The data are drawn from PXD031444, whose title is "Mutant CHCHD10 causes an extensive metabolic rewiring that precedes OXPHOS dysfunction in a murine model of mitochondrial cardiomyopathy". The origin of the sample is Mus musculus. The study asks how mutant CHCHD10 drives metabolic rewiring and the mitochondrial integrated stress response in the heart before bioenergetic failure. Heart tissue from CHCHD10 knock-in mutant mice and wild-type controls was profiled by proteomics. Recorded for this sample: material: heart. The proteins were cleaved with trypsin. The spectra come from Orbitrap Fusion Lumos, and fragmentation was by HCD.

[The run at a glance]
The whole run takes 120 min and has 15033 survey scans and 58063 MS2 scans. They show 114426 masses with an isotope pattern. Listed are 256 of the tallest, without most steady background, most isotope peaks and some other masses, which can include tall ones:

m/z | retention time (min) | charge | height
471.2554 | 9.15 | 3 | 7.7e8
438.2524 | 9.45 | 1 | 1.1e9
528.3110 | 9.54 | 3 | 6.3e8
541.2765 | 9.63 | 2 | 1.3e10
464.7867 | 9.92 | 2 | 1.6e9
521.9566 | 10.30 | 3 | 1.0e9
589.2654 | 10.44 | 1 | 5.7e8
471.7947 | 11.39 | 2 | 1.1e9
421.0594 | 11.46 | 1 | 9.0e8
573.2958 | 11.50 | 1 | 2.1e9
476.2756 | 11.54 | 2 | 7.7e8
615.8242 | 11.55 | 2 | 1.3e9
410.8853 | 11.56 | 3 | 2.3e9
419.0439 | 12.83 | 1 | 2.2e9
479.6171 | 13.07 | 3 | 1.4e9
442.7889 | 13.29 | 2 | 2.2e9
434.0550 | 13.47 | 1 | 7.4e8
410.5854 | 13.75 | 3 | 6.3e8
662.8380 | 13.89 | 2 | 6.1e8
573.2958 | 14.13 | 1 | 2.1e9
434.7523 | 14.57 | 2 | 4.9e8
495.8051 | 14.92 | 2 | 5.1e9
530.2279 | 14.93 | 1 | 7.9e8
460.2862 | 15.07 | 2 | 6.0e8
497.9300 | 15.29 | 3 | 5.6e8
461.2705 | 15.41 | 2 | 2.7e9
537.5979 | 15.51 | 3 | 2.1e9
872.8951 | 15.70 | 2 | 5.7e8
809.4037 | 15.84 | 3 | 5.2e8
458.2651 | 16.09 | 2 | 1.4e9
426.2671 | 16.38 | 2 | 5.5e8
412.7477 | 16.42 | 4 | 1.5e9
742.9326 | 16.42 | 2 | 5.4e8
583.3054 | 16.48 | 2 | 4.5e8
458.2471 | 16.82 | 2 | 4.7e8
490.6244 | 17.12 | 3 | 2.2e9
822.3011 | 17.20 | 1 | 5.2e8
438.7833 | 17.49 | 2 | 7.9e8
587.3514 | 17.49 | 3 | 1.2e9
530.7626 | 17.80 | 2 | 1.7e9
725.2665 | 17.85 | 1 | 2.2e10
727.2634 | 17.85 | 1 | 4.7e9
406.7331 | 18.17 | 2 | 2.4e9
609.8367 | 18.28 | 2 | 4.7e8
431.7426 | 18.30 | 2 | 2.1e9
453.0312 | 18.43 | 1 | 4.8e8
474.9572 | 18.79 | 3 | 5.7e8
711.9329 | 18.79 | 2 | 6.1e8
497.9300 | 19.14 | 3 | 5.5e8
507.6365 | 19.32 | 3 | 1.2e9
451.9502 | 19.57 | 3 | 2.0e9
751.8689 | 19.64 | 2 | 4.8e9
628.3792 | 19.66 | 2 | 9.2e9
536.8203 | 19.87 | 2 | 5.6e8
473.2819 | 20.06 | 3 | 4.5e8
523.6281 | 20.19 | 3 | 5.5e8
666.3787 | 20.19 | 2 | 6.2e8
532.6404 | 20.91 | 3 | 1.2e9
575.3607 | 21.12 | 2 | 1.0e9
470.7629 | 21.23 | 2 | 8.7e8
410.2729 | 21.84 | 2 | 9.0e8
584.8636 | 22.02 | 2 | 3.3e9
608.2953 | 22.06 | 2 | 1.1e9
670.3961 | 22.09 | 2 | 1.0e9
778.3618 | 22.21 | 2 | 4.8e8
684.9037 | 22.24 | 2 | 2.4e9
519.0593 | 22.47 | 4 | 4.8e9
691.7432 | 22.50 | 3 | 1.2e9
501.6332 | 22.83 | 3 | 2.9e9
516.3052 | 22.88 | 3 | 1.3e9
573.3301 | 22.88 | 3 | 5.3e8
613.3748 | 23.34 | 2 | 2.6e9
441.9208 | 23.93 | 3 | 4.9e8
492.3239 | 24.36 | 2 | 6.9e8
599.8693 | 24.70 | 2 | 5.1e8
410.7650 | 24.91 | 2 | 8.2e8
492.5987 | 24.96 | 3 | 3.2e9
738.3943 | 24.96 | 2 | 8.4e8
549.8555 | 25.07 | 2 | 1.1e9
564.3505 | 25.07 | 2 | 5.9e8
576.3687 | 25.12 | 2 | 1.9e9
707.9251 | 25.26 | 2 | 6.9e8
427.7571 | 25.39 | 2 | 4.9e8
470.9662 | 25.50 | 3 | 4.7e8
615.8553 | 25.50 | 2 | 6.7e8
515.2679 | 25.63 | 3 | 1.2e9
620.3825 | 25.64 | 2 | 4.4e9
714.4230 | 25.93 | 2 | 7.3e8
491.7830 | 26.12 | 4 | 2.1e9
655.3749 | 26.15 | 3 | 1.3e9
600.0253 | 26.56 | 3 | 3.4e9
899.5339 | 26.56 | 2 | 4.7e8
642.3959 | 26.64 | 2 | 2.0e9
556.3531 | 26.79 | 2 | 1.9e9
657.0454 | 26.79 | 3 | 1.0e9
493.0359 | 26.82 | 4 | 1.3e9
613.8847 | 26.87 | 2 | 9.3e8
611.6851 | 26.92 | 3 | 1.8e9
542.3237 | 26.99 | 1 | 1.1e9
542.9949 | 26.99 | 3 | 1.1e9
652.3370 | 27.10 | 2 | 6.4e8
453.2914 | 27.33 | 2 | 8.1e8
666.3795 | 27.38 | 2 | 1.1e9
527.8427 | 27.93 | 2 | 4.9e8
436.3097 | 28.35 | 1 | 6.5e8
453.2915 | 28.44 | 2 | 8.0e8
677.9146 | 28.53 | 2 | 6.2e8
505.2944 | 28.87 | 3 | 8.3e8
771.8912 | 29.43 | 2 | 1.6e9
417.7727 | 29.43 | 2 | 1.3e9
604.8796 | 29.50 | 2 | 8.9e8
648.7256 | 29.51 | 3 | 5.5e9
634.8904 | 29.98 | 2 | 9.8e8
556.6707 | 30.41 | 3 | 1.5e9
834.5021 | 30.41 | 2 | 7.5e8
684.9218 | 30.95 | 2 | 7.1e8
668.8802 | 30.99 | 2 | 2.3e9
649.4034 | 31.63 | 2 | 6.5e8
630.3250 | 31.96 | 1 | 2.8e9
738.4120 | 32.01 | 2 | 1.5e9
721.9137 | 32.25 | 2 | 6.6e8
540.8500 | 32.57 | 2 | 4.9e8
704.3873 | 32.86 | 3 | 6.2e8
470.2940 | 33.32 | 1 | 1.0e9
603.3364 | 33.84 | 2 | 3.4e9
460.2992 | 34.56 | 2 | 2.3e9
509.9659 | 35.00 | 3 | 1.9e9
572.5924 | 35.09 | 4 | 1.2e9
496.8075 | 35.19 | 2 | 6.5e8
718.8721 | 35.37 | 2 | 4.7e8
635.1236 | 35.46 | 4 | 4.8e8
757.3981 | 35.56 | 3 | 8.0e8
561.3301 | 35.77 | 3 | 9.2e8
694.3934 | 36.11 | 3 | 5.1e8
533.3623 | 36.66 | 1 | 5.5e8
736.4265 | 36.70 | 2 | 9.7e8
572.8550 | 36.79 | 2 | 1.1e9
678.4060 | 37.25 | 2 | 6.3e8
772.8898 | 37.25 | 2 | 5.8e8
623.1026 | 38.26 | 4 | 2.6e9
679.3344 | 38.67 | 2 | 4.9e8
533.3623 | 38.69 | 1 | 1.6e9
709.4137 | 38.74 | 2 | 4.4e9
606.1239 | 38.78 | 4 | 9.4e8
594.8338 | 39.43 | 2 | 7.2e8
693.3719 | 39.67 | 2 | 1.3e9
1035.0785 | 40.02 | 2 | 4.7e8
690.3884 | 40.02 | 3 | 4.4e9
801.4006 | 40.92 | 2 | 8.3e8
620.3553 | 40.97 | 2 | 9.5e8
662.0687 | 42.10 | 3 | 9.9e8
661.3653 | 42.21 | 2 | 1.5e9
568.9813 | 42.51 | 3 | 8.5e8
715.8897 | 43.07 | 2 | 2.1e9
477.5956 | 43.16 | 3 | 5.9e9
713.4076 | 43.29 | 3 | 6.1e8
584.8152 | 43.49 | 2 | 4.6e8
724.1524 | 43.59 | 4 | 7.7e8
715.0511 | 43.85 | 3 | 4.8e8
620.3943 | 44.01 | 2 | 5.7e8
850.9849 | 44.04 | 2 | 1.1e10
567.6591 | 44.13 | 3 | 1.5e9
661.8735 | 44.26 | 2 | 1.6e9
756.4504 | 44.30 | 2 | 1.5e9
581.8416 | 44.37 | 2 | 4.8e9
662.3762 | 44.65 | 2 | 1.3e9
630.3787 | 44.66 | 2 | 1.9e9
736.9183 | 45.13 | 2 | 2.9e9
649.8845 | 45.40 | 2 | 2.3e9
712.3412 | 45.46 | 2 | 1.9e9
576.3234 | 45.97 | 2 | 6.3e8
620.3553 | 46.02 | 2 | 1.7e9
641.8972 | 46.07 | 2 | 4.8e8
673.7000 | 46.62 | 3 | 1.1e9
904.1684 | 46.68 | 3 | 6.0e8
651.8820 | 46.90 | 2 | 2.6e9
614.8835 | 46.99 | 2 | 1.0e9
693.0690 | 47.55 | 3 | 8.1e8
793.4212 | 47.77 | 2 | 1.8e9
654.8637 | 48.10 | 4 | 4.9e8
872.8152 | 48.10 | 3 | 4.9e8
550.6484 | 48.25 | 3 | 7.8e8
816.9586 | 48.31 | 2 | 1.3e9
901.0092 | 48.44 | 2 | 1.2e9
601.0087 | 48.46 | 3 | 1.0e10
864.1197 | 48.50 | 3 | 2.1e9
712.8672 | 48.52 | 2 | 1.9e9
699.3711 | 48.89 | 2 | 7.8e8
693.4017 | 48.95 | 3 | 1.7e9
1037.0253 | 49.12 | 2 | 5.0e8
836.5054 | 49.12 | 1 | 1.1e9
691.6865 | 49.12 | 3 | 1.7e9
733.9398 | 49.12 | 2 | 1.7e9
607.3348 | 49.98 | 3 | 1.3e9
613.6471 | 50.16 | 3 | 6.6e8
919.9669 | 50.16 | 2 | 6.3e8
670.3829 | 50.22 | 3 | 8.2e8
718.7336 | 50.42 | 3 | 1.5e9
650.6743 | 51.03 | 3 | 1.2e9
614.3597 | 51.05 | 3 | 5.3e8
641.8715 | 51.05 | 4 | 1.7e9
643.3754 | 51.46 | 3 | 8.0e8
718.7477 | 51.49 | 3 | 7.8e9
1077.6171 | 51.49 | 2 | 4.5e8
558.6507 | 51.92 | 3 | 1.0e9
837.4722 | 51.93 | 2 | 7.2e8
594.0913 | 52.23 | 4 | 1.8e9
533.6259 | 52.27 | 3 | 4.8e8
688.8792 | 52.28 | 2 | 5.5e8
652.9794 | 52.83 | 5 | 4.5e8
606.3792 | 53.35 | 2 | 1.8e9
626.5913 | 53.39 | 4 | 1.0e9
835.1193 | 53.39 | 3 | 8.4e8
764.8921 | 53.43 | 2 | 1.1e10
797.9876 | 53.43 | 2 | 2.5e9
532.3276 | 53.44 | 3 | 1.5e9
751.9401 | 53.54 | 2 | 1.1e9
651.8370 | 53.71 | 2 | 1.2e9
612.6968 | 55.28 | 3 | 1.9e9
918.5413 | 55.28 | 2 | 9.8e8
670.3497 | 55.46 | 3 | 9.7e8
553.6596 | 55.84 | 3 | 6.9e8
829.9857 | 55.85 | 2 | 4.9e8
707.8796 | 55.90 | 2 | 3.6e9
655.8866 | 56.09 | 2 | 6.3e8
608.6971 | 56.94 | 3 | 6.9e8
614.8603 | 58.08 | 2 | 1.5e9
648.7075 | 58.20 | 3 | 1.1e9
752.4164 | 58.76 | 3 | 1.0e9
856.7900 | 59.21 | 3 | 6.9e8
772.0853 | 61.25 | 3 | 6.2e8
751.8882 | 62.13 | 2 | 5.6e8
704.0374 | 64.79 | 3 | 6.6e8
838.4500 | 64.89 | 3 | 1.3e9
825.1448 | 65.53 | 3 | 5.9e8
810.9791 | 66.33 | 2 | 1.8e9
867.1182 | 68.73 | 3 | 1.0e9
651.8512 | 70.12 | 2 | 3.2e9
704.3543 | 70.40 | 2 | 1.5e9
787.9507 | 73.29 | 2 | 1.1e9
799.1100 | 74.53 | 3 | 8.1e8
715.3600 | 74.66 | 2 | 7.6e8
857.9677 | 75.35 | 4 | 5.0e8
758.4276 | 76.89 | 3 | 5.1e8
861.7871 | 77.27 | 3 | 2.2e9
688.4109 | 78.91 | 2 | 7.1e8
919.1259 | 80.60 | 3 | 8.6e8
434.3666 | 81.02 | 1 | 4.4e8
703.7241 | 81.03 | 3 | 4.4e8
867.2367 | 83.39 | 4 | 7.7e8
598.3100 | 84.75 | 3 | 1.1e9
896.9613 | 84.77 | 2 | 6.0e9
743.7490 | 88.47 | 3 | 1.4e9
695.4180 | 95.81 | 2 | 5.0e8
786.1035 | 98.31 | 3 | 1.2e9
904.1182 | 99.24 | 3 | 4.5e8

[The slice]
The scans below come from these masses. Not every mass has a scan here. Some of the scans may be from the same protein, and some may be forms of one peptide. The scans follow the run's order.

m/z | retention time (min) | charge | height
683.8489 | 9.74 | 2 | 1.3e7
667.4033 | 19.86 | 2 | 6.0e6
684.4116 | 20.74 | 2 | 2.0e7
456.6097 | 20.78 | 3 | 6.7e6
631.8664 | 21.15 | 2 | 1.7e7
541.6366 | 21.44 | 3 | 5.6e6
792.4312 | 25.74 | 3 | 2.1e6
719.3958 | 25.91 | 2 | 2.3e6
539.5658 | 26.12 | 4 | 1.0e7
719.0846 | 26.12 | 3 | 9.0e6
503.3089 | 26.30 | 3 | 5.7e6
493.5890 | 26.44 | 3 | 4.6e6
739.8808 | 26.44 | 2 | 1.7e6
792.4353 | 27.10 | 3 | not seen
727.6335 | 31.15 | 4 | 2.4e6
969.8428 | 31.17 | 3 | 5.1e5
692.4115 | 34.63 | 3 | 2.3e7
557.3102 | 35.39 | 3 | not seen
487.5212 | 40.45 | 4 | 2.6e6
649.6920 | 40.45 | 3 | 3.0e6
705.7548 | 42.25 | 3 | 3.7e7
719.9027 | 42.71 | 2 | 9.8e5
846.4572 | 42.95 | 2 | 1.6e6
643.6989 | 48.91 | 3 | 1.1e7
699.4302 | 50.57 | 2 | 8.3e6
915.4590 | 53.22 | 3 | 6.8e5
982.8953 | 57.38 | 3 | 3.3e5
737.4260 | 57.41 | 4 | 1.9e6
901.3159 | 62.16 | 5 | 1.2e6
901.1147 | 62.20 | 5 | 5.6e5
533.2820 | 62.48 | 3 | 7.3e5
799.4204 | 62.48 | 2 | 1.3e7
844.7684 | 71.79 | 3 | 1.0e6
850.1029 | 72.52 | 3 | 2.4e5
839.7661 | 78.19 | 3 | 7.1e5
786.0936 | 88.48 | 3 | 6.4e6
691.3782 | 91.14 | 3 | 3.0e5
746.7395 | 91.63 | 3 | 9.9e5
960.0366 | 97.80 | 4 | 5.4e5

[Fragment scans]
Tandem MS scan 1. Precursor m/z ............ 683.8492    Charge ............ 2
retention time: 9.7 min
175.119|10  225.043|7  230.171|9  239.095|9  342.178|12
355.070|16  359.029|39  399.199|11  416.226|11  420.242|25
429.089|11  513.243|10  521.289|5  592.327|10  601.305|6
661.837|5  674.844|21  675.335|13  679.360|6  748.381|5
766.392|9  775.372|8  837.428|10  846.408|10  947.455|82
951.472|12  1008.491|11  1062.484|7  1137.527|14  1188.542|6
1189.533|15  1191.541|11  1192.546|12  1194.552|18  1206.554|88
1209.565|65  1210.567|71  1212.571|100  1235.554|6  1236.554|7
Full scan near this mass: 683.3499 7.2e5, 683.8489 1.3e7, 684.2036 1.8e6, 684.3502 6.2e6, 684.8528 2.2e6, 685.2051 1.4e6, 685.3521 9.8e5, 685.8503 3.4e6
Best match: (+304.21)-DTASSANGPSR (0.99)
From: BAG family molecular chaperone regulator 3 (Bag3, Q9JLV1)
Peaks accounted for:
175.119	y1
342.178	y3-NH3
399.199	y4-NH3
416.226	y4
420.242	b1
513.243	y5-NH3
521.289	b2
592.327	b3
601.305	y6
674.844	p-H2O^2
675.335	p-NH3^2
679.360	b4
748.381	b5-H2O
766.392	b5
775.372	y8
837.428	b6
846.408	y9
947.455	y10
951.472	b7
1008.491	b8

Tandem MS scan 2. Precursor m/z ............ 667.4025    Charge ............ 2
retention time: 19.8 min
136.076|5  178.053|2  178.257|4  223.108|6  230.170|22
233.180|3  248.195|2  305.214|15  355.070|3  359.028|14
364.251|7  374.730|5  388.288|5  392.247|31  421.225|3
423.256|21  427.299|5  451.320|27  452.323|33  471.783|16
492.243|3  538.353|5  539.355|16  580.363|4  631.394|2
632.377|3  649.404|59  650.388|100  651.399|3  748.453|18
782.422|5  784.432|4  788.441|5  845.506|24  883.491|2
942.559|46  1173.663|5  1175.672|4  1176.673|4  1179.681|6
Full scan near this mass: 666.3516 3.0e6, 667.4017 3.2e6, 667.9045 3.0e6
Best match: (+304.21)-SPPPAEK(+304.21) (0.99)
From: BAG family molecular chaperone regulator 3 (Bag3, Q9JLV1) (or a close relative)
Peaks accounted for:
305.214	tag ion
364.251	a1
374.730	y4^2
392.247	b1
423.256	y5^2
451.320	y1
471.783	y6^2
492.243	int. PPPAE
580.363	y2
651.399	y3
748.453	y4
845.506	y5
883.491	b6
942.559	y6

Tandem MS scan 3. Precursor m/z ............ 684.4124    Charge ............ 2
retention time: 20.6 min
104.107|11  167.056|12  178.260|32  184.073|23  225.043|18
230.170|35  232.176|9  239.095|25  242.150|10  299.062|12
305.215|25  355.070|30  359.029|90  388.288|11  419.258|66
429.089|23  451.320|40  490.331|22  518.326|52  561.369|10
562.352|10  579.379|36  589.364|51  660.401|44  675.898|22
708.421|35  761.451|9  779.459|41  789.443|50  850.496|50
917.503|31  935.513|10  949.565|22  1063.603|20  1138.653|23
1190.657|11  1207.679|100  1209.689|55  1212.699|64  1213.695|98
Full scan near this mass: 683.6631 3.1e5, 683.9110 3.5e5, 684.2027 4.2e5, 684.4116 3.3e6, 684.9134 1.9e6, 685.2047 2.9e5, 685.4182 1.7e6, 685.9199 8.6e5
Best match: (+304.21)-NVAAEQK(+304.21) (0.99)
From: BAG family molecular chaperone regulator 3 (Bag3, Q9JLV1)
Peaks accounted for:
242.150	int. VAA
305.215	tag ion
419.258	b1
451.320	y1
490.331	a2
518.326	b2
561.369	a3
562.352	y2-NH3
579.379	y2
589.364	b3
660.401	b4
675.898	p-NH3^2
708.421	y3
761.451	y4-H2O
779.459	y4
789.443	b5
850.496	y5
917.503	b6
949.565	y6

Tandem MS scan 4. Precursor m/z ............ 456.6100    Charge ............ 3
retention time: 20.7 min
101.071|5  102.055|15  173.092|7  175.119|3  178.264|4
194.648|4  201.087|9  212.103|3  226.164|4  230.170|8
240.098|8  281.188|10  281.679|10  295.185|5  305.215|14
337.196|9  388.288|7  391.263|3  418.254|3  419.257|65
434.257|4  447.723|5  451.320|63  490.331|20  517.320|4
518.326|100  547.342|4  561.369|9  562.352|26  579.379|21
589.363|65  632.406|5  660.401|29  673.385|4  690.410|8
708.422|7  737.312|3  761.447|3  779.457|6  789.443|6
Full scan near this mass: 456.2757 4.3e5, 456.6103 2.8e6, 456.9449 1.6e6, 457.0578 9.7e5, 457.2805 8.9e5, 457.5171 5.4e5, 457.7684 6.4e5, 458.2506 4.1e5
Same neutral mass as scan 3, at another charge and at about the same time. The peaks in common include scan 3's b2, b3, b4, b5, y1, y2, y3 and y4.
Best match: (+304.21)-NVAAEQK(+304.21) (0.99)
From: BAG family molecular chaperone regulator 3 (Bag3, Q9JLV1)
Peaks accounted for:
101.071	Imm-Q
102.055	Imm-E
173.092	int. AE-CO
201.087	int. AE
226.164	y1^2
281.679	y2-NH3^2
305.215	tag ion
391.263	a1
419.257	b1
451.320	y1
490.331	a2
518.326	b2
561.369	a3
562.352	y2-NH3
579.379	y2
589.363	b3
632.406	a4
660.401	b4
690.410	y3-H2O
708.422	y3
761.447	y4-H2O
779.457	y4
789.443	b5

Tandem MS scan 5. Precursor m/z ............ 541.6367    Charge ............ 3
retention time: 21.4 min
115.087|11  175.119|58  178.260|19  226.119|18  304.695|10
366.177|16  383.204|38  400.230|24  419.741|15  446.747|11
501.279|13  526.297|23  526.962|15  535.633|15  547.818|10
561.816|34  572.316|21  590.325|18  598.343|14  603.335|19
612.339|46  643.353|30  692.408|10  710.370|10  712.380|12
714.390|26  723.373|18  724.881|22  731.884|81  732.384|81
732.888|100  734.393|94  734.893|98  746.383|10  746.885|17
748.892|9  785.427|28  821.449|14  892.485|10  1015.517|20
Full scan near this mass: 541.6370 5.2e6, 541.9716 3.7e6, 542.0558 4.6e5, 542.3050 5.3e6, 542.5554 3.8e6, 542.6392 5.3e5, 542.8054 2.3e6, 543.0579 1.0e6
Best match: (+304.21)-FRTEAAAATPQR (0.99)
From: BAG family molecular chaperone regulator 3 (Bag3, Q9JLV1)
Peaks accounted for:
175.119	y1
226.119	int. PQ
304.695	b2^2
383.204	y3-NH3
400.230	y3
419.741	b4^2
446.747	b5-NH3^2
501.279	y4
526.297	b7^2
535.633	p-H2O^3
561.816	b8^2
572.316	y5
603.335	b9-H2O^2
612.339	b9^2
643.353	y6
692.408	b3-NH3
714.390	y7
785.427	y8
821.449	b4-NH3
892.485	b5-NH3
1015.517	y10

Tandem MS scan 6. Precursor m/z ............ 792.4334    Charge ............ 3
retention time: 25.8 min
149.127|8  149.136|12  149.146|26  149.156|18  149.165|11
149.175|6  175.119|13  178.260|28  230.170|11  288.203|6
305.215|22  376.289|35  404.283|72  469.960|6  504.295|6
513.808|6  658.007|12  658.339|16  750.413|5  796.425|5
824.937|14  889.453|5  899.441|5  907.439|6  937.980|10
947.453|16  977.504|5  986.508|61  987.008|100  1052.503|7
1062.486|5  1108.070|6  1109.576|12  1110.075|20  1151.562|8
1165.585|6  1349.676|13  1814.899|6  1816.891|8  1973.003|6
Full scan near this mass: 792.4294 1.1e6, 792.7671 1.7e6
Best match: (+304.21)-VPPEGPK(+304.21)DTASSANGPSR (0.90)
From: BAG family molecular chaperone regulator 3 (Bag3, Q9JLV1)
Peaks accounted for:
175.119	y1
305.215	tag ion
376.289	a1
404.283	b1
658.007	y17^3
658.339	y17^3 iso1
796.425	y13^2
824.937	y14^2
889.453	y15^2
937.980	y16^2
947.453	y10
977.504	y17-H2O^2
986.508	y17^2
987.008	y17^2 iso1
1062.486	y11

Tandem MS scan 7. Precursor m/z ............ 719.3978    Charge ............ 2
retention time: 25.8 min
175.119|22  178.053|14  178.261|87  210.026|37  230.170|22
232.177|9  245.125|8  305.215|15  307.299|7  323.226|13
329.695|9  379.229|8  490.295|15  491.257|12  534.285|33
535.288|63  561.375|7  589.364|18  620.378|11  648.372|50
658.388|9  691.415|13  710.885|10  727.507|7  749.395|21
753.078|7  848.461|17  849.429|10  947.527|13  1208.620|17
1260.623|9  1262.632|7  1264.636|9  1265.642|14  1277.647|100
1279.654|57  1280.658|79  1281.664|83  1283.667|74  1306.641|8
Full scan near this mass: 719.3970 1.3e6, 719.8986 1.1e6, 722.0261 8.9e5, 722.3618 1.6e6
Best match: (+304.21)-GQVC(+57.02)VVTGASR (0.90)
From: Dehydrogenase/reductase SDR family member 1 (Dhrs1, Q99L04)
Peaks accounted for:
175.119	y1
245.125	y2-NH3
305.215	tag ion
490.295	b2
491.257	y5
561.375	a3
589.364	b3
710.885	p-NH3^2
749.395	b4
848.461	b5
849.429	y8
947.527	b6

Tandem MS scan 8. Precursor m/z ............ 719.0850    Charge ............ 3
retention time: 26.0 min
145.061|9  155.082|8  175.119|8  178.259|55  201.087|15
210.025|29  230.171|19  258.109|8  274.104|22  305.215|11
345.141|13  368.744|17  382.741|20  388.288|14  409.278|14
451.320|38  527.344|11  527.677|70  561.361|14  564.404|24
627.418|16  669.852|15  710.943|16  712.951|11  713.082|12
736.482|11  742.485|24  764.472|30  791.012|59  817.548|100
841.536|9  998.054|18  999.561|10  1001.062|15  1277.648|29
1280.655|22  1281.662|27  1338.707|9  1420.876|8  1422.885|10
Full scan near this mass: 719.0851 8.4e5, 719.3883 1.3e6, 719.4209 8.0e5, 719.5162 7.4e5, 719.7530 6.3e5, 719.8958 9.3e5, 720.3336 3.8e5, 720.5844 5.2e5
Best match: SGEAETPPK(+304.21)HPGVLK(+304.21) (0.99)
From: BAG family molecular chaperone regulator 3 (Bag3, Q9JLV1)
Peaks accounted for:
145.061	b2
155.082	int. PG
201.087	int. EA
258.109	int. GEA
274.104	b3
305.215	tag ion
345.141	b4
409.278	y5^2
451.320	y1
564.404	y2
627.418	int. PPK(+304.21)
669.852	b10^2
713.082	p-H2O^3
742.485	y8^2
764.472	int. PPK(+304.21)H
791.012	y9^2
817.548	y5
841.536	y10^2
1338.707	b10

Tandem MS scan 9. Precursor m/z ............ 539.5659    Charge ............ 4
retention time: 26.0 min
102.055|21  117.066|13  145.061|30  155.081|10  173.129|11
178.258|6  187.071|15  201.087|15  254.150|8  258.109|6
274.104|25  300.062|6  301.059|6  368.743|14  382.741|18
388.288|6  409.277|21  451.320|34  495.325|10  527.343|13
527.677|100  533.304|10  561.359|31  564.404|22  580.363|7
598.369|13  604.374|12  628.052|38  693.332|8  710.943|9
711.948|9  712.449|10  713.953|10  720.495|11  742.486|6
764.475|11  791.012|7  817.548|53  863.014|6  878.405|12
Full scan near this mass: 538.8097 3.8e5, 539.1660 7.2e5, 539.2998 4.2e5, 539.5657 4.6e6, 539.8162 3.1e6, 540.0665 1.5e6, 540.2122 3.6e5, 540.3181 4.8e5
The same neutral mass as scan 8, at another charge and at about the same time. The peaks in common include that scan's b2, b3, y1, y2, y5, y5^2, y8^2 and y9^2.
Best match: SGEAETPPK(+304.21)HPGVLK(+304.21) (0.99)
From: BAG family molecular chaperone regulator 3 (Bag3, Q9JLV1)
Peaks accounted for:
102.055	Imm-E
117.066	a2
145.061	b2
155.081	int. PG
187.071	int. GE
201.087	int. EA
254.150	int. PGV
258.109	int. GEA
274.104	b3
409.277	y5^2
451.320	y1
495.325	y8^3
527.677	y9^3
561.359	y10^3
564.404	y2
604.374	y11^3
628.052	y12^3
720.495	y4
742.486	y8^2
764.475	int. PPK(+304.21)H
791.012	y9^2
817.548	y5

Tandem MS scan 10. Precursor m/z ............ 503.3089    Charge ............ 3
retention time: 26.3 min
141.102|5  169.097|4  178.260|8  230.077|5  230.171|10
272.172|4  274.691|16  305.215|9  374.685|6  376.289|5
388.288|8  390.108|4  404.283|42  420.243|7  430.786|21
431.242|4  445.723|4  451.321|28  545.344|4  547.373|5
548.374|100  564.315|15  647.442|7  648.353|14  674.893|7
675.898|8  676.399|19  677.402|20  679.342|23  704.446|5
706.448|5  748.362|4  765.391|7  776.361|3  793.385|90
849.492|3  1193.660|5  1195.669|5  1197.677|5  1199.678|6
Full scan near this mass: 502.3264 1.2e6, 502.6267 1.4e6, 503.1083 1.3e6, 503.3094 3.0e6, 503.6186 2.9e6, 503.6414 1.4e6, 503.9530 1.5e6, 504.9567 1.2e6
Best match: (+304.21)-DIDGRPVK(+304.21) (0.60) / (+304.21)-DIDGRVPK(+304.21) (0.25)
From: Dehydrogenase/reductase SDR family member 1 (Dhrs1, Q99L04), if the peptide is right
Fragments explained for the first candidate:
305.215	tag ion
420.243	b1
430.786	y5^2
431.242	b5^2
451.321	y1
647.442	y3
648.353	b3

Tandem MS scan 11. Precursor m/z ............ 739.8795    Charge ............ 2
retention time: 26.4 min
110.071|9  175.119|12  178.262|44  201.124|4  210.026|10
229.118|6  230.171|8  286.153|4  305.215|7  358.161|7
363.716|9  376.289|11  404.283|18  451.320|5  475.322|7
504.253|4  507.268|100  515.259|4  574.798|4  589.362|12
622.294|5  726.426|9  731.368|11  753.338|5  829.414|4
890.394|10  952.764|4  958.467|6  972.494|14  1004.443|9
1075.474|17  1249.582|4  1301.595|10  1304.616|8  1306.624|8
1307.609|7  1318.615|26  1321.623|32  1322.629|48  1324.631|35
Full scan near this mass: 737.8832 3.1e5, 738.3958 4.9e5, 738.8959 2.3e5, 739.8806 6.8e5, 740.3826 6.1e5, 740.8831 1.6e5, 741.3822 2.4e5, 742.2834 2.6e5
Best match: (+304.21)-VANHMDGFQR (0.99)
From: Phosphatidylinositol-3-phosphatase SAC1 (Sacm1l, Q9EP69)
Peaks accounted for:
110.071	Imm-H
175.119	y1
286.153	y2-NH3
305.215	tag ion
376.289	a1
404.283	b1
475.322	b2
507.268	y4
515.259	b7^2
589.362	b3
622.294	y5
726.426	b4
731.368	p-NH3^2
753.338	y6
890.394	y7
972.494	b6
1004.443	y8
1075.474	y9

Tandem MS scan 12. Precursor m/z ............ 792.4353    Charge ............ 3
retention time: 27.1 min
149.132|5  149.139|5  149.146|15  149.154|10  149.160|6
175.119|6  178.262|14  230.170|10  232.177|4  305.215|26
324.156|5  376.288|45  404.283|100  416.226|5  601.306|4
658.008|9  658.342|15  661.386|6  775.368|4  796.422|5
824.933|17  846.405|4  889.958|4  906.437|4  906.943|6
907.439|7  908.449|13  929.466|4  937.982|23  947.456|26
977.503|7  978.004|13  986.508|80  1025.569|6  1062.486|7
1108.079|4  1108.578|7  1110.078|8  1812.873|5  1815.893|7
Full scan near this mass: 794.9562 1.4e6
Same precursor as scan 6. Recurring here: that scan's y1, y10, y11, y13^2, y14^2, y16^2, y17^2 and y17^3.
Best match: (+304.21)-VPPEGPK(+304.21)DTASSANGPSR (0.99)
From: BAG family molecular chaperone regulator 3 (Bag3, Q9JLV1)
Peaks accounted for:
175.119	y1
305.215	tag ion
324.156	int. PPE
376.288	a1
404.283	b1
416.226	y4
601.306	y6
658.008	y17^3
658.342	y17^3 iso1
775.368	y8
796.422	y13^2
824.933	y14^2
846.405	y9
929.466	y16-NH3^2
937.982	y16^2
947.456	y10
977.503	y17-H2O^2
978.004	y17-H2O^2 iso1
986.508	y17^2
1062.486	y11

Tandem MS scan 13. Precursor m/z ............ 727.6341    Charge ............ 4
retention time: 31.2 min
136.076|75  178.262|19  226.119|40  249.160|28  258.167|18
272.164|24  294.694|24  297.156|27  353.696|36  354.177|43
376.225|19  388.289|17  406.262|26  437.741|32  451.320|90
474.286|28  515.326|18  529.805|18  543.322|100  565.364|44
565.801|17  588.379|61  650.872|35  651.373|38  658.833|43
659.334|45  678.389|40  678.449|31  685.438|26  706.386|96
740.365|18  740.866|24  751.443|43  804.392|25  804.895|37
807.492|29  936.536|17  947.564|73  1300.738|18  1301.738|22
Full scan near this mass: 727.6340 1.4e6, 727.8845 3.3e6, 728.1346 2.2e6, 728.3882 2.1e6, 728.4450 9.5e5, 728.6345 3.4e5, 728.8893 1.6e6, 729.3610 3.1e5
Best match: (+304.21)-THYPAQQGEYQPQQPVYHK(+304.21) (0.99)
From: BAG family molecular chaperone regulator 3 (Bag3, Q9JLV1)
Peaks accounted for:
136.076	Imm-Y
226.119	int. QP
272.164	b2^2
294.694	y2^2
297.156	int. PAQ
353.696	b3^2
354.177	int. QPQ
376.225	y3^2
406.262	b1
437.741	b5^2
451.320	y1
474.286	y5^2
515.326	a2
529.805	y6-NH3^2
543.322	b2
565.801	b7^2
588.379	y2
650.872	y8^2
651.373	y8^2 iso1
658.833	b9^2
659.334	b9^2 iso1
678.389	a3
706.386	b3
740.365	b10^2
740.866	b10^2 iso1
751.443	y3
804.392	b11^2
804.895	b11^2 iso1
947.564	y5
1300.738	y8
1301.738	y8 iso1

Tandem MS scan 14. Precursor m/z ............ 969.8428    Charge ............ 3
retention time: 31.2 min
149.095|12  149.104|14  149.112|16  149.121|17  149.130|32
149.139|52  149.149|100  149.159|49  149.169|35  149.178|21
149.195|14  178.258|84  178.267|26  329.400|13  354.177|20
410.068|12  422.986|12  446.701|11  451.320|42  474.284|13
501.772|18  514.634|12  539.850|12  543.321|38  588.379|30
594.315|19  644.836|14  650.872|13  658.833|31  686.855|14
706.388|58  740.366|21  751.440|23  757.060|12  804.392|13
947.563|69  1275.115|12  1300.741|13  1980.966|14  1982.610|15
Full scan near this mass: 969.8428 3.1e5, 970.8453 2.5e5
Same neutral mass as scan 13, at another charge and at about the same time. Recurring here: scan 13's b11^2, y1, y2, y3, y5, y5^2, y8 and y8^2.
Best match: (+304.21)-THYPAQQGEYQPQQPVYHK(+304.21) (0.99)
From: BAG family molecular chaperone regulator 3 (Bag3, Q9JLV1)
Peaks accounted for:
354.177	int. QPQ
451.320	y1
474.284	y5^2
501.772	b6^2
543.321	b2
588.379	y2
594.315	b8^2
650.872	y8^2
658.833	b9^2
706.388	b3
740.366	b10^2
751.440	y3
804.392	b11^2
947.563	y5
1300.741	y8

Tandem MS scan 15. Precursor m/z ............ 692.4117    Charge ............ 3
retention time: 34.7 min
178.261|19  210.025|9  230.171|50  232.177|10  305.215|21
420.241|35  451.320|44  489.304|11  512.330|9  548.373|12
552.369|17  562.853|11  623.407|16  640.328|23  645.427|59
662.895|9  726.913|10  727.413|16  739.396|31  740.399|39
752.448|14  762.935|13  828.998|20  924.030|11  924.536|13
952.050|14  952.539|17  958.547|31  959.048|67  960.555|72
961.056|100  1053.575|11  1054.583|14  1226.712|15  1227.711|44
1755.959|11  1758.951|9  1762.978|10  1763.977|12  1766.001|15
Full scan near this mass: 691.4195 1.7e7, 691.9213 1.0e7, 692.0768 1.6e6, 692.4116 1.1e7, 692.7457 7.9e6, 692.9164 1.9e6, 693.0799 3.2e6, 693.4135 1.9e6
Best match: (+304.21)-DGK(+304.21)ITAEEATK(+304.21) (0.99)
From: ATP-dependent 6-phosphofructokinase, muscle type (Pfkm, P47857)
Peaks accounted for:
305.215	tag ion
420.241	b1
451.320	y1
552.369	y2
623.407	y3
726.913	b8^2
727.413	b8^2 iso1
752.448	y4
1053.575	y7
1054.583	y7 iso1

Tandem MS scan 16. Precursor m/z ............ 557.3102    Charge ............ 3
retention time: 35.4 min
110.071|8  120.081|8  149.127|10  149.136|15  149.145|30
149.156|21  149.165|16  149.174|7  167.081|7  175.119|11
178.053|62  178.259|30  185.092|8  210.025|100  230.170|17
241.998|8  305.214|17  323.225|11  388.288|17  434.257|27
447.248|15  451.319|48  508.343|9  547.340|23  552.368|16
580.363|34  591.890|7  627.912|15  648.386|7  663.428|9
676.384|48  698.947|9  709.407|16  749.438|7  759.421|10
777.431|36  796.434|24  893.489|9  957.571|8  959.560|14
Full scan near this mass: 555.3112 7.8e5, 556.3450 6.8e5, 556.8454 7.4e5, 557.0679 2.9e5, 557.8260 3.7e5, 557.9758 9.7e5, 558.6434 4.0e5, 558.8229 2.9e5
Best match: (+304.21)-ELETPSEEK(+304.21) (0.99)
From: Brevican core protein (Bcan, Q61361)
Peaks accounted for:
305.214	tag ion
434.257	b1
447.248	y5^2
451.319	y1
547.340	b2
580.363	y2
648.386	a3
676.384	b3
709.407	y3
749.438	a4
759.421	b4-H2O
777.431	b4
796.434	y4
893.489	y5

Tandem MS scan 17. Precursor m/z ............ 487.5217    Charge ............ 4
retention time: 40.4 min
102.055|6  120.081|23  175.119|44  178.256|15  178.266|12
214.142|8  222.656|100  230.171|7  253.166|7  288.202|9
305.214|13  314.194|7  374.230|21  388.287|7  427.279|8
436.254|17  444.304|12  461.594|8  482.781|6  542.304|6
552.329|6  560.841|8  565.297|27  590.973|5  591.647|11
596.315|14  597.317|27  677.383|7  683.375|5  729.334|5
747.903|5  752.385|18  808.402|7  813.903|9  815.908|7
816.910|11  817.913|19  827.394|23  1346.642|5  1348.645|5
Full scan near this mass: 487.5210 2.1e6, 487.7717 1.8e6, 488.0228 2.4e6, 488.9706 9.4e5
Best match: (+304.21)-MEFDEK(+304.21)DLRR (0.99)
From: Dynamin-2 (Dnm2, P39054)
Peaks accounted for:
102.055	Imm-E
120.081	Imm-F
175.119	y1
214.142	y3-NH3^2
222.656	y3^2
305.214	tag ion
314.194	y2-NH3
374.230	y6^3
427.279	y3-NH3
436.254	b1
444.304	y3
461.594	y8^3
542.304	y4-NH3
552.329	y6-NH3^2
560.841	y6^2
565.297	b2
677.383	int. DEK(+304.21)
683.375	y8-NH3^2
747.903	y9-NH3^2
752.385	b7^2
827.394	b4

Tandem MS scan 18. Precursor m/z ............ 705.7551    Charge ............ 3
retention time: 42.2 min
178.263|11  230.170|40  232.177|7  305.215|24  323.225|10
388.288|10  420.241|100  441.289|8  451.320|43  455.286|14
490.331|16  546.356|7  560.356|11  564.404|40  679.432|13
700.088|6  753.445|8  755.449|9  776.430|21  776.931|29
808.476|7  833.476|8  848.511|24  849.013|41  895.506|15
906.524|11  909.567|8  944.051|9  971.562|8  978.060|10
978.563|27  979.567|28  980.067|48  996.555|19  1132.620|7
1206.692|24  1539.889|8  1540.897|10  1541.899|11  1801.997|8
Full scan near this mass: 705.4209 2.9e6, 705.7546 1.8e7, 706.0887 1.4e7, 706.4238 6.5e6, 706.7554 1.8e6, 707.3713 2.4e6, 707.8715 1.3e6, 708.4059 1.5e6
Best match: (+304.21)-N(+0.98)GK(+304.21)PITSEDIK(+304.21) (0.99)
From: ATP-dependent 6-phosphofructokinase, muscle type (Pfkm, P47857)
Peaks accounted for:
305.215	tag ion
420.241	b1
451.320	y1
455.286	b3^2
490.331	int. GK(+304.21)
560.356	b5^2
564.404	y2
679.432	y3
776.430	b9^2
776.931	b9^2 iso1
808.476	y4
848.511	y10^2
849.013	y10^2 iso1
895.506	y5
909.567	b3
996.555	y6
1206.692	y8

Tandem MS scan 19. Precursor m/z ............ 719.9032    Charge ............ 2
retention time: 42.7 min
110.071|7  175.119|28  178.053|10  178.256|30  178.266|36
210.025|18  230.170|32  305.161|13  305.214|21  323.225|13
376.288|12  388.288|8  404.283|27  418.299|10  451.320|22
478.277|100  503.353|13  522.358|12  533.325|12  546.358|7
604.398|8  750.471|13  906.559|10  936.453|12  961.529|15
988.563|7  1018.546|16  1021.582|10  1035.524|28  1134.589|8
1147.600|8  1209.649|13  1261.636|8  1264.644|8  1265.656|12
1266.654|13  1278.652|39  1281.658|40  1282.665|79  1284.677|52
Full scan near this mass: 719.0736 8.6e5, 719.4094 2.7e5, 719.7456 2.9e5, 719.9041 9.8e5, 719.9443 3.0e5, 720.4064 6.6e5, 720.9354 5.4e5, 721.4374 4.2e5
Best match: (+304.21)-VVTNQDGVFR (0.99)
From: Phosphatidylinositol-3-phosphatase SAC1 (Sacm1l, Q9EP69)
Peaks accounted for:
175.119	y1
305.161	y2-NH3
305.214	tag ion
376.288	a1
404.283	b1
478.277	y4
503.353	b2
604.398	b3
936.453	y8
961.529	b6
1018.546	b7
1035.524	y9

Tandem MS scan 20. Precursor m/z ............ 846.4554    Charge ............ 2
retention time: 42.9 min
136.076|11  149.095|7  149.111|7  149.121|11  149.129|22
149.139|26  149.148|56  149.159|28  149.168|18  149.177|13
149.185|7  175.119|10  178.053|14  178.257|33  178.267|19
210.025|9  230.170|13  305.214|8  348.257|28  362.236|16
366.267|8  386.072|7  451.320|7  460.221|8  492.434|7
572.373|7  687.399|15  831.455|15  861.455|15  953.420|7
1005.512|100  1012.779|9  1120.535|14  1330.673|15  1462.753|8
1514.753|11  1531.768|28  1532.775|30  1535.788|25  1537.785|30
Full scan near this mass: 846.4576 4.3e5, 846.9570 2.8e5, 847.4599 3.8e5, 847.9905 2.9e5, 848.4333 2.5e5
Best match: (+304.21)-GPLDGSPYAQVQR (0.90)
From: Tensin-2 (Tns2, Q8CGB6)
Peaks accounted for:
136.076	Imm-Y
175.119	y1
305.214	tag ion
362.236	b1
460.221	int. PYAQ
572.373	b3
687.399	b4
831.455	b6
861.455	y7
1005.512	y9
1120.535	y10
1330.673	y12

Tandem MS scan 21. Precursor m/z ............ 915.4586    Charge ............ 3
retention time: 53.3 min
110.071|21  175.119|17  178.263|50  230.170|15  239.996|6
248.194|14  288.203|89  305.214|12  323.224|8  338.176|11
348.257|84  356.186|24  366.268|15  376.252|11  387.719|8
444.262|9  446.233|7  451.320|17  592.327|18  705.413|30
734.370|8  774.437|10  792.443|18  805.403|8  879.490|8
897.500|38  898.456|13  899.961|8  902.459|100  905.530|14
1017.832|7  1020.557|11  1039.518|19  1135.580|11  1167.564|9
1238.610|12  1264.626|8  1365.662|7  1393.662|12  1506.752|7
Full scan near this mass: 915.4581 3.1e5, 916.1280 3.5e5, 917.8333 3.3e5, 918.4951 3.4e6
Best match: (+304.21)-ASEISIDDEELAQHPATTEDIR (0.99)
From: pre-rRNA 2'-O-ribose RNA methyltransferase FTSJ3 (Ftsj3, Q9DBE9)
Peaks accounted for:
110.071	Imm-H
175.119	y1
288.203	y2
305.214	tag ion
348.257	a1
376.252	b1
592.327	b3
705.413	b4
734.370	y6
774.437	b5-H2O
792.443	b5
805.403	y7
902.459	y8
905.530	b6
1020.557	b7
1039.518	y9
1135.580	b8
1167.564	y10
1238.610	y11
1264.626	b9
1393.662	b10
1506.752	b11

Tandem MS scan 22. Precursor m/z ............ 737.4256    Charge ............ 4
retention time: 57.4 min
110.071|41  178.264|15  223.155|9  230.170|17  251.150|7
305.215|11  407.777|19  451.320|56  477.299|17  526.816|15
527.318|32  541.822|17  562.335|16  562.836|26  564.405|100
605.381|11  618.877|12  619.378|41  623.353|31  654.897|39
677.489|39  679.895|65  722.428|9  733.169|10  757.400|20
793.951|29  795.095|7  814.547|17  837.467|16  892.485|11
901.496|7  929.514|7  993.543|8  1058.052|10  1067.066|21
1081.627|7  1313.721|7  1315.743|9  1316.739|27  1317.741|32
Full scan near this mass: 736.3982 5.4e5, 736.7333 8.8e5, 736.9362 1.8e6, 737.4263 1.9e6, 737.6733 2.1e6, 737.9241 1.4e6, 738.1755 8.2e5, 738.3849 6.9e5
Best match: (+304.21)-TK(+304.21)DEYLIN(+0.98)SQTTEHIIK(+304.21) (0.95)
From: Isoleucine--tRNA ligase, mitochondrial (Iars2, Q8BIJ6)
Peaks accounted for:
110.071	Imm-H
223.155	int. HI-CO
251.150	int. HI
305.215	tag ion
407.777	y4^2
451.320	y1
477.299	b3^2
541.822	b4^2
564.405	y2
623.353	b5^2
677.489	y3
679.895	b6^2
733.169	p-NH3^4
757.400	b14^3
793.951	b8^2
795.095	b15^3
814.547	y4
837.467	b9^2
892.485	b10-H2O^2
901.496	b10^2
993.543	b12-H2O^2
1058.052	b13-H2O^2
1067.066	b13^2

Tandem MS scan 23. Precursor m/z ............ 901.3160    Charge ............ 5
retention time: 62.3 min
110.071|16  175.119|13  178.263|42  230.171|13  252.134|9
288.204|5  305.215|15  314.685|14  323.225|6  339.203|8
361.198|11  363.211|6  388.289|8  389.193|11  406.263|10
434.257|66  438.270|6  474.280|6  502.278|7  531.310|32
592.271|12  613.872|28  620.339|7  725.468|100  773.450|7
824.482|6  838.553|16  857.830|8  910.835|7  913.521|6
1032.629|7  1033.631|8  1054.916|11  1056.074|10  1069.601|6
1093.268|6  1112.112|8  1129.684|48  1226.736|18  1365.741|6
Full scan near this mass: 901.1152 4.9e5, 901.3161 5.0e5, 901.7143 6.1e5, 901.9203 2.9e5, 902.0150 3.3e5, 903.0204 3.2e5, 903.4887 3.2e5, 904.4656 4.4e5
Best match: (+304.21)-EPPPVTQPENK(+304.21)PESK(+304.21)PGPAGPDLPPGHIPIQVIR at M+1 (0.90)
From: BAG family molecular chaperone regulator 3 (Bag3, Q9JLV1)
Peaks accounted for:
110.071	Imm-H
175.119	y1
252.134	int. PGP
288.204	y2
305.215	tag ion
339.203	int. PIQ
389.193	int. PPGH
406.263	a1
434.257	b1
438.270	int. PIQV
502.278	int. PPGHI
531.310	b2
613.872	y11^2
620.339	int. PPPVTQ
725.468	y6
773.450	int. PENK(+304.21)
824.482	b5
838.553	y7
857.830	b15^3
913.521	b11^2
1032.629	y9
1033.631	y9 iso1
1054.916	b22^3
1129.684	y10
1226.736	y11

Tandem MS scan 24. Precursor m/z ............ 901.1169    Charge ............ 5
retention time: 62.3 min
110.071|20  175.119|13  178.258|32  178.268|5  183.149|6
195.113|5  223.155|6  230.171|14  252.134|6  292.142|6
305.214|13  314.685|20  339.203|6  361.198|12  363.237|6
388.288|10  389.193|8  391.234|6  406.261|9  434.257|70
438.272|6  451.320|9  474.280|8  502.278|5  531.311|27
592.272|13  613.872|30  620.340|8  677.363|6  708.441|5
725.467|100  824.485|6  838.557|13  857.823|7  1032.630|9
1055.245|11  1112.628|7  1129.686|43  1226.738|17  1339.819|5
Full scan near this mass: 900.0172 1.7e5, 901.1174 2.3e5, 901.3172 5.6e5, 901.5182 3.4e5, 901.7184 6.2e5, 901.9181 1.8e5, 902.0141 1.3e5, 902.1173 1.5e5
Best match: (+304.21)-EPPPVTQPENK(+304.21)PESK(+304.21)PGPAGPDLPPGHIPIQVIR (0.90)
From: BAG family molecular chaperone regulator 3 (Bag3, Q9JLV1)
Peaks accounted for:
110.071	Imm-H
175.119	y1
195.113	int. PP
252.134	int. PGP
292.142	int. PGH
305.214	tag ion
339.203	int. PIQ
363.237	y6^2
389.193	int. PPGH
391.234	int. PPPV
406.261	a1
434.257	b1
438.272	int. PIQV
502.278	int. PPGHI
531.311	b2
613.872	y11^2
620.340	int. PPPVTQ
708.441	y6-NH3
725.467	y6
824.485	b5
838.557	y7
857.823	b15^3
1032.630	y9
1129.686	y10
1226.738	y11
1339.819	y12

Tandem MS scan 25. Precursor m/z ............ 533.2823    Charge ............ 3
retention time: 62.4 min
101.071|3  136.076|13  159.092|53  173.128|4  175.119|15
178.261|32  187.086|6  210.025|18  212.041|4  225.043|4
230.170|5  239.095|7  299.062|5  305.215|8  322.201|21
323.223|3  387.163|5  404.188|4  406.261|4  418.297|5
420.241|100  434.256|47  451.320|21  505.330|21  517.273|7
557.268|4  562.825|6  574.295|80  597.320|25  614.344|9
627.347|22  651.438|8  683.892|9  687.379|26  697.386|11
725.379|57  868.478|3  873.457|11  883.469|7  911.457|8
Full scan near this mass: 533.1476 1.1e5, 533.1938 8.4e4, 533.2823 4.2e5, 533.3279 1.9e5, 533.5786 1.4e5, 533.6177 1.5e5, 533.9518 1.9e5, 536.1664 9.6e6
Best match: (+304.21)-EYQWIGLNDR (0.99)
From: Brevican core protein (Bcan, Q61361)
Peaks accounted for:
101.071	Imm-Q
136.076	Imm-Y
159.092	Imm-W
175.119	y1
305.215	tag ion
387.163	y3-NH3
404.188	y3
406.261	a1
434.256	b1
517.273	y4
557.268	y5-NH3
574.295	y5
597.320	b2
687.379	y6
697.386	a3
725.379	b3
873.457	y7
883.469	a4
911.457	b4

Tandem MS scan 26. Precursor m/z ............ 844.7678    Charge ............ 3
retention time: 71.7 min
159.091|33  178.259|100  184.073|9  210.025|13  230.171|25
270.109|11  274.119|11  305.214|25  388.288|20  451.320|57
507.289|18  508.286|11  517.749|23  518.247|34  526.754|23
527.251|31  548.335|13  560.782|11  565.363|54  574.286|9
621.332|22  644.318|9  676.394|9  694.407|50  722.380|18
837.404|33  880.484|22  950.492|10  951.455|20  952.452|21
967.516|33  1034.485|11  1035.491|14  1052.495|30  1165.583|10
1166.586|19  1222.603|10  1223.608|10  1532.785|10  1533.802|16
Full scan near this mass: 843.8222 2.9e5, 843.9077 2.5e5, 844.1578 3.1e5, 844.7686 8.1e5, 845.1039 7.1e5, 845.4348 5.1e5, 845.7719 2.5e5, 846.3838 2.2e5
Best match: (+304.21)-W(+15.99)NTDNTLGTEISWENK(+304.21) (0.90)
From: Non-selective voltage-gated ion channel VDAC3 (Vdac3, Q60931)
Peaks accounted for:
159.091	Imm-W
274.119	int. SW
305.214	tag ion
451.320	y1
507.289	b1
548.335	y2-NH3
565.363	y2
621.332	b2
676.394	y3-H2O
694.407	y3
722.380	b3
837.404	b4
880.484	y4
950.492	y5-NH3
951.455	b5
952.452	b5 iso1
967.516	y5
1034.485	b6-H2O
1035.491	b6-H2O iso1
1052.495	b6
1165.583	b7
1222.603	b8
1223.608	b8 iso1

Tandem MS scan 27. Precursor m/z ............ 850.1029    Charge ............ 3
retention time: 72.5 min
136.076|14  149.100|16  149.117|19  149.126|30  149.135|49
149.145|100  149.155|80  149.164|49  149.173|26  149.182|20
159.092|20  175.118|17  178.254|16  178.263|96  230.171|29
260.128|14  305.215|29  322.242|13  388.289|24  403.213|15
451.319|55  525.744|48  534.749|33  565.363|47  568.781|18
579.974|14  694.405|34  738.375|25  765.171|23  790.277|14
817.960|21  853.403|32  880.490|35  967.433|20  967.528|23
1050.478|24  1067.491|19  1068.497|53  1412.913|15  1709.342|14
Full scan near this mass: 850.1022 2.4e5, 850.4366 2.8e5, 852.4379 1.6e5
Compared with scan 26, the neutral mass is about 16.01 Da heavier. The peaks in common include scan 26's y1, y2, y3, y4 and y5. Shifted by that mass: that scan's b3 to 738.375, b4 to 853.403, b6 to 1068.497.
Best match: (+304.21)-W(+31.99)NTDNTLGTEISWENK(+304.21) (0.85)
From: Non-selective voltage-gated ion channel VDAC3 (Vdac3, Q60931)
Peaks accounted for:
159.092	Imm-W
305.215	tag ion
451.319	y1
565.363	y2
694.405	y3
738.375	b3
853.403	b4
880.490	y4
967.433	b5
967.528	y5
1050.478	b6-H2O
1068.497	b6

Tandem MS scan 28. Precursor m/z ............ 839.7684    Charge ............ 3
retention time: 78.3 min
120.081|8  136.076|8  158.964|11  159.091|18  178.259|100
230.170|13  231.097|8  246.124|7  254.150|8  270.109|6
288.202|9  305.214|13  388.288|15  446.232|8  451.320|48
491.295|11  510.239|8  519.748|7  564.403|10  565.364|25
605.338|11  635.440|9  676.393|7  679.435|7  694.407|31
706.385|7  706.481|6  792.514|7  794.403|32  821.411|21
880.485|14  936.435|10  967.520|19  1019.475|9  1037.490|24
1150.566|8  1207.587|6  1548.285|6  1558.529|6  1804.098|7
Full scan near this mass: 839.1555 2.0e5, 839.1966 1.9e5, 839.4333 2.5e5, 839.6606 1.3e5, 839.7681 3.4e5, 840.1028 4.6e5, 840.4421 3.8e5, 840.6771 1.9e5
Compared with scan 26, this peptide measures about 15.00 Da lighter. Shared peaks include scan 26's y1, y2, y3, y4 and y5. Shifted by that mass: that scan's b5 to 936.435, b6 to 1037.490, b7 to 1150.566, b8 to 1207.587.
Best match: (+304.21)-WNTDN(+0.98)TLGTEISWENK(+304.21) (0.99)
From: Non-selective voltage-gated ion channel VDAC3 (Vdac3, Q60931)
Peaks accounted for:
159.091	Imm-W
231.097	int. TE
305.214	tag ion
451.320	y1
491.295	b1
565.364	y2
605.338	b2
676.393	y3-H2O
694.407	y3
706.385	b3
821.411	b4
880.485	y4
936.435	b5
967.520	y5
1019.475	b6-H2O
1037.490	b6
1150.566	b7
1207.587	b8

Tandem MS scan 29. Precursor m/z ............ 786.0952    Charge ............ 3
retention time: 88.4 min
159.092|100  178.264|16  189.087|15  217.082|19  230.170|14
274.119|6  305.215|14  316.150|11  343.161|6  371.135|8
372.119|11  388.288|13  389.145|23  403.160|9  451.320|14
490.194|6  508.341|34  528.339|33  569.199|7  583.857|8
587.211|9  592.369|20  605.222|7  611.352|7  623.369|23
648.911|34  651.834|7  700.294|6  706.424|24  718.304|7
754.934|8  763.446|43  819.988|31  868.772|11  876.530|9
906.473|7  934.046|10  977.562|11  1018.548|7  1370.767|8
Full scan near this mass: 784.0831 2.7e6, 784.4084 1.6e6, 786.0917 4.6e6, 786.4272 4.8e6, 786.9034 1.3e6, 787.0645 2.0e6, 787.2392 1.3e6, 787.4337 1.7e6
Best match: SEWSDLLNDLQK(+304.21)DGK(+304.21) (0.99)
From: ATP-dependent 6-phosphofructokinase, muscle type (Pfkm, P47857)
Peaks accounted for:
159.092	Imm-W
189.087	a2
217.082	b2
274.119	int. WS
305.215	tag ion
316.150	int. SDL
343.161	int. LND
371.135	int. WSD-H2O
389.145	int. WSD
403.160	b3
451.320	y1
490.194	b4
508.341	y2
528.339	y4^2
583.857	y5-NH3^2
587.211	b5-H2O
592.369	y5^2
605.222	b5
623.369	y3
648.911	y6^2
700.294	b6-H2O
706.424	y7^2
718.304	b6
754.934	y8-NH3^2
763.446	y8^2
819.988	y9^2
876.530	y10^2
934.046	y11^2
977.562	y12^2

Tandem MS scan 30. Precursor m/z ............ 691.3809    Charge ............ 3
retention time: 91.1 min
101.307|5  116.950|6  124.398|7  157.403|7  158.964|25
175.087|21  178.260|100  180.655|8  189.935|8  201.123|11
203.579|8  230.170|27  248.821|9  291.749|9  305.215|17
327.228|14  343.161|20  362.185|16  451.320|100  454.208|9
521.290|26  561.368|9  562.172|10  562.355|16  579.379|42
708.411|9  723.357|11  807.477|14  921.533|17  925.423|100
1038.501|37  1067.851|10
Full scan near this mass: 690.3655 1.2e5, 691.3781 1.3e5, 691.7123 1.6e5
Best match: (+304.21)-SEW(+15.99)SDLLNDLQK(+304.21) (0.90)
From: ATP-dependent 6-phosphofructokinase, muscle type (Pfkm, P47857)
Peaks accounted for:
305.215	tag ion
343.161	int. LND
451.320	y1
521.290	b2
561.368	y2-H2O
562.355	y2-NH3
579.379	y2
723.357	b3
921.533	y5
925.423	b5
1038.501	b6

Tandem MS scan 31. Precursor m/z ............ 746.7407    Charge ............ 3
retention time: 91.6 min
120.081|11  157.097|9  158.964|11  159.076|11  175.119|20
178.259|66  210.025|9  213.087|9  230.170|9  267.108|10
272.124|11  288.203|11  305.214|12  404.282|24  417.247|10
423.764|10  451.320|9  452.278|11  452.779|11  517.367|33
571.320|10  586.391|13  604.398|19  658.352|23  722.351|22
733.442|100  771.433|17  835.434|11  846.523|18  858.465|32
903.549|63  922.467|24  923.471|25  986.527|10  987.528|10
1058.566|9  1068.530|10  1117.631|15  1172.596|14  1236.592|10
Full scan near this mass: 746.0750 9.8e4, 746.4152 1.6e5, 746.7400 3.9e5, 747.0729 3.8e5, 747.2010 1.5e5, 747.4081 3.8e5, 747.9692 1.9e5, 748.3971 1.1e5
Best match: (+304.21)-VLSELGVDAQSLSAM(+15.99)EIR (0.99)
From: Isoleucine--tRNA ligase, mitochondrial (Iars2, Q8BIJ6)
Peaks accounted for:
157.097	int. GV
159.076	int. SA
175.119	y1
272.124	int. GVD
288.203	y2
305.214	tag ion
404.282	b1
417.247	y3
517.367	b2
571.320	y5-CH4SO
586.391	b3-H2O
604.398	b3
658.352	y6-CH4SO
722.351	y6
733.442	b4
771.433	y7-CH4SO
835.434	y7
846.523	b5
858.465	y8-CH4SO
903.549	b6
922.467	y8
923.471	y8 iso1
986.527	y9-CH4SO
987.528	y9-CH4SO iso1
1172.596	y11-CH4SO
1236.592	y11

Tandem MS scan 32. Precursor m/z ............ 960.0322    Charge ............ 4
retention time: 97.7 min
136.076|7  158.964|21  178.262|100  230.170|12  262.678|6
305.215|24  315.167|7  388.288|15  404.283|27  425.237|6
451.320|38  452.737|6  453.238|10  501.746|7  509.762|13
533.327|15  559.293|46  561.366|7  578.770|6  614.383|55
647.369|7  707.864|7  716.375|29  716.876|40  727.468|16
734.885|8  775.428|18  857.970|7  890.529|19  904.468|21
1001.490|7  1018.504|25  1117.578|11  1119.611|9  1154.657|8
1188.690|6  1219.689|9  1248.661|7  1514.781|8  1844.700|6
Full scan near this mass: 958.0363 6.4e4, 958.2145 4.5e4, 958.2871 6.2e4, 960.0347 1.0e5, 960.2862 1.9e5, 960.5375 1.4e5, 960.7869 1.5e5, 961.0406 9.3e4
Best match: (+304.21)-VENQENVSNLVIDDTELK(+304.21)QVAYIYK(+304.21) (0.99)
From: Adenylyl cyclase-associated protein 1 (Cap1, P40124)
Peaks accounted for:
136.076	Imm-Y
305.215	tag ion
315.167	int. SNL
404.283	b1
451.320	y1
533.327	b2
614.383	y2
647.369	b3
727.468	y3
775.428	b4
890.529	y4
904.468	b5
1001.490	b6-NH3
1018.504	b6
1117.578	b7
1188.690	y7

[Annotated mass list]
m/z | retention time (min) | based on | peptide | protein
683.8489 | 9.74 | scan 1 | (+304.21)-DTASSANGPSR | Bag3
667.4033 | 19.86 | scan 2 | (+304.21)-SPPPAEK(+304.21) | Bag3 (or a close relative)
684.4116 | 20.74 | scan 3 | (+304.21)-NVAAEQK(+304.21) | Bag3
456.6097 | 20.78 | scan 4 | (+304.21)-NVAAEQK(+304.21) | Bag3
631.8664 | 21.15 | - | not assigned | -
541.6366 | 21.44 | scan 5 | (+304.21)-FRTEAAAATPQR | Bag3
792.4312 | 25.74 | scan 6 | (+304.21)-VPPEGPK(+304.21)DTASSANGPSR | Bag3
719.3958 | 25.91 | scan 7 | (+304.21)-GQVC(+57.02)VVTGASR | Dhrs1
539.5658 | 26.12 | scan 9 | SGEAETPPK(+304.21)HPGVLK(+304.21) | Bag3
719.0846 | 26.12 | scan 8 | SGEAETPPK(+304.21)HPGVLK(+304.21) | Bag3
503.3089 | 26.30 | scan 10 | (+304.21)-DIDGRPVK(+304.21) (uncertain) | Dhrs1, if the peptide is right
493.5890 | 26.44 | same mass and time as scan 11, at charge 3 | (+304.21)-VANHMDGFQR | Sacm1l
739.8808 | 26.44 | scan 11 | (+304.21)-VANHMDGFQR | Sacm1l
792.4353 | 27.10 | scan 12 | (+304.21)-VPPEGPK(+304.21)DTASSANGPSR | Bag3
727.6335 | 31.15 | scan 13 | (+304.21)-THYPAQQGEYQPQQPVYHK(+304.21) | Bag3
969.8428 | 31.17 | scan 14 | (+304.21)-THYPAQQGEYQPQQPVYHK(+304.21) | Bag3
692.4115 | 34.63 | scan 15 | (+304.21)-DGK(+304.21)ITAEEATK(+304.21) | Pfkm
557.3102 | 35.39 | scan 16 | (+304.21)-ELETPSEEK(+304.21) | Bcan
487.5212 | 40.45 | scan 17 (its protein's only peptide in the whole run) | (+304.21)-MEFDEK(+304.21)DLRR | Dnm2 (rests on one peptide)
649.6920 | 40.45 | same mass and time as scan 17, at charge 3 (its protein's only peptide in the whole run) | (+304.21)-MEFDEK(+304.21)DLRR | Dnm2 (rests on one peptide)
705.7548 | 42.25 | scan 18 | (+304.21)-N(+0.98)GK(+304.21)PITSEDIK(+304.21) | Pfkm
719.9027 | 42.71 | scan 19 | (+304.21)-VVTNQDGVFR | Sacm1l
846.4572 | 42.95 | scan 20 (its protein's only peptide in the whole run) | (+304.21)-GPLDGSPYAQVQR | Tns2 (rests on one peptide)
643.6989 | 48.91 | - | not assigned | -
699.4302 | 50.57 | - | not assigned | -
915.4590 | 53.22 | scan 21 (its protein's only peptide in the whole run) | (+304.21)-ASEISIDDEELAQHPATTEDIR | Ftsj3 (rests on one peptide)
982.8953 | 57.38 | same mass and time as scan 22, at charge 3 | (+304.21)-TK(+304.21)DEYLIN(+0.98)SQTTEHIIK(+304.21) | Iars2
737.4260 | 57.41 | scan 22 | (+304.21)-TK(+304.21)DEYLIN(+0.98)SQTTEHIIK(+304.21) | Iars2
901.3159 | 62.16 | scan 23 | (+304.21)-EPPPVTQPENK(+304.21)PESK(+304.21)PGPAGPDLPPGHIPIQVIR at M+1 | Bag3
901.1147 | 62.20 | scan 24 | (+304.21)-EPPPVTQPENK(+304.21)PESK(+304.21)PGPAGPDLPPGHIPIQVIR | Bag3
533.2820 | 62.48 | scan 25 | (+304.21)-EYQWIGLNDR | Bcan
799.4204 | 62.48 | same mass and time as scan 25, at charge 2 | (+304.21)-EYQWIGLNDR | Bcan
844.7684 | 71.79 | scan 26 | (+304.21)-W(+15.99)NTDNTLGTEISWENK(+304.21) | Vdac3
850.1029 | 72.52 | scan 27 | (+304.21)-W(+31.99)NTDNTLGTEISWENK(+304.21) | Vdac3
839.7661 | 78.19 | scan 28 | (+304.21)-WNTDN(+0.98)TLGTEISWENK(+304.21) | Vdac3
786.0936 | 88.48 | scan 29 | SEWSDLLNDLQK(+304.21)DGK(+304.21) | Pfkm
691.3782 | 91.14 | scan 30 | (+304.21)-SEW(+15.99)SDLLNDLQK(+304.21) | Pfkm
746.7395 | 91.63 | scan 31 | (+304.21)-VLSELGVDAQSLSAM(+15.99)EIR | Iars2
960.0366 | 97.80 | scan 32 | (+304.21)-VENQENVSNLVIDDTELK(+304.21)QVAYIYK(+304.21) | Cap1

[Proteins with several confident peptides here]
- Scans 1, 2, 3, 4, 5, 6, 8, 9, 12, 13, 14, 23 and 24: 8 peptides of BAG family molecular chaperone regulator 3 (Bag3, Q9JLV1). These scans cover residues 56-73, 124-135, 237-255, 315-348, 360-366, 394-400 and 415-429 of its 577 residues. 1 of the peptides could also come from a close relative.
- Scans 11 and 19: 2 peptides of Phosphatidylinositol-3-phosphatase SAC1 (Sacm1l, Q9EP69). These scans cover residues 281-290 and 377-386 of its 587 residues.
- Scans 15, 18, 29 and 30: 4 peptides of ATP-dependent 6-phosphofructokinase, muscle type (Pfkm, P47857). These scans cover residues 130-152 and 270-280 of its 780 residues.
- Scans 16 and 25: 2 peptides of Brevican core protein (Bcan, Q61361). These scans cover residues 582-590 and 717-726 of its 883 residues.
- Scans 22 and 31: 2 peptides of Isoleucine--tRNA ligase, mitochondrial (Iars2, Q8BIJ6). These scans cover residues 164-181 and 539-555 of its 1012 residues.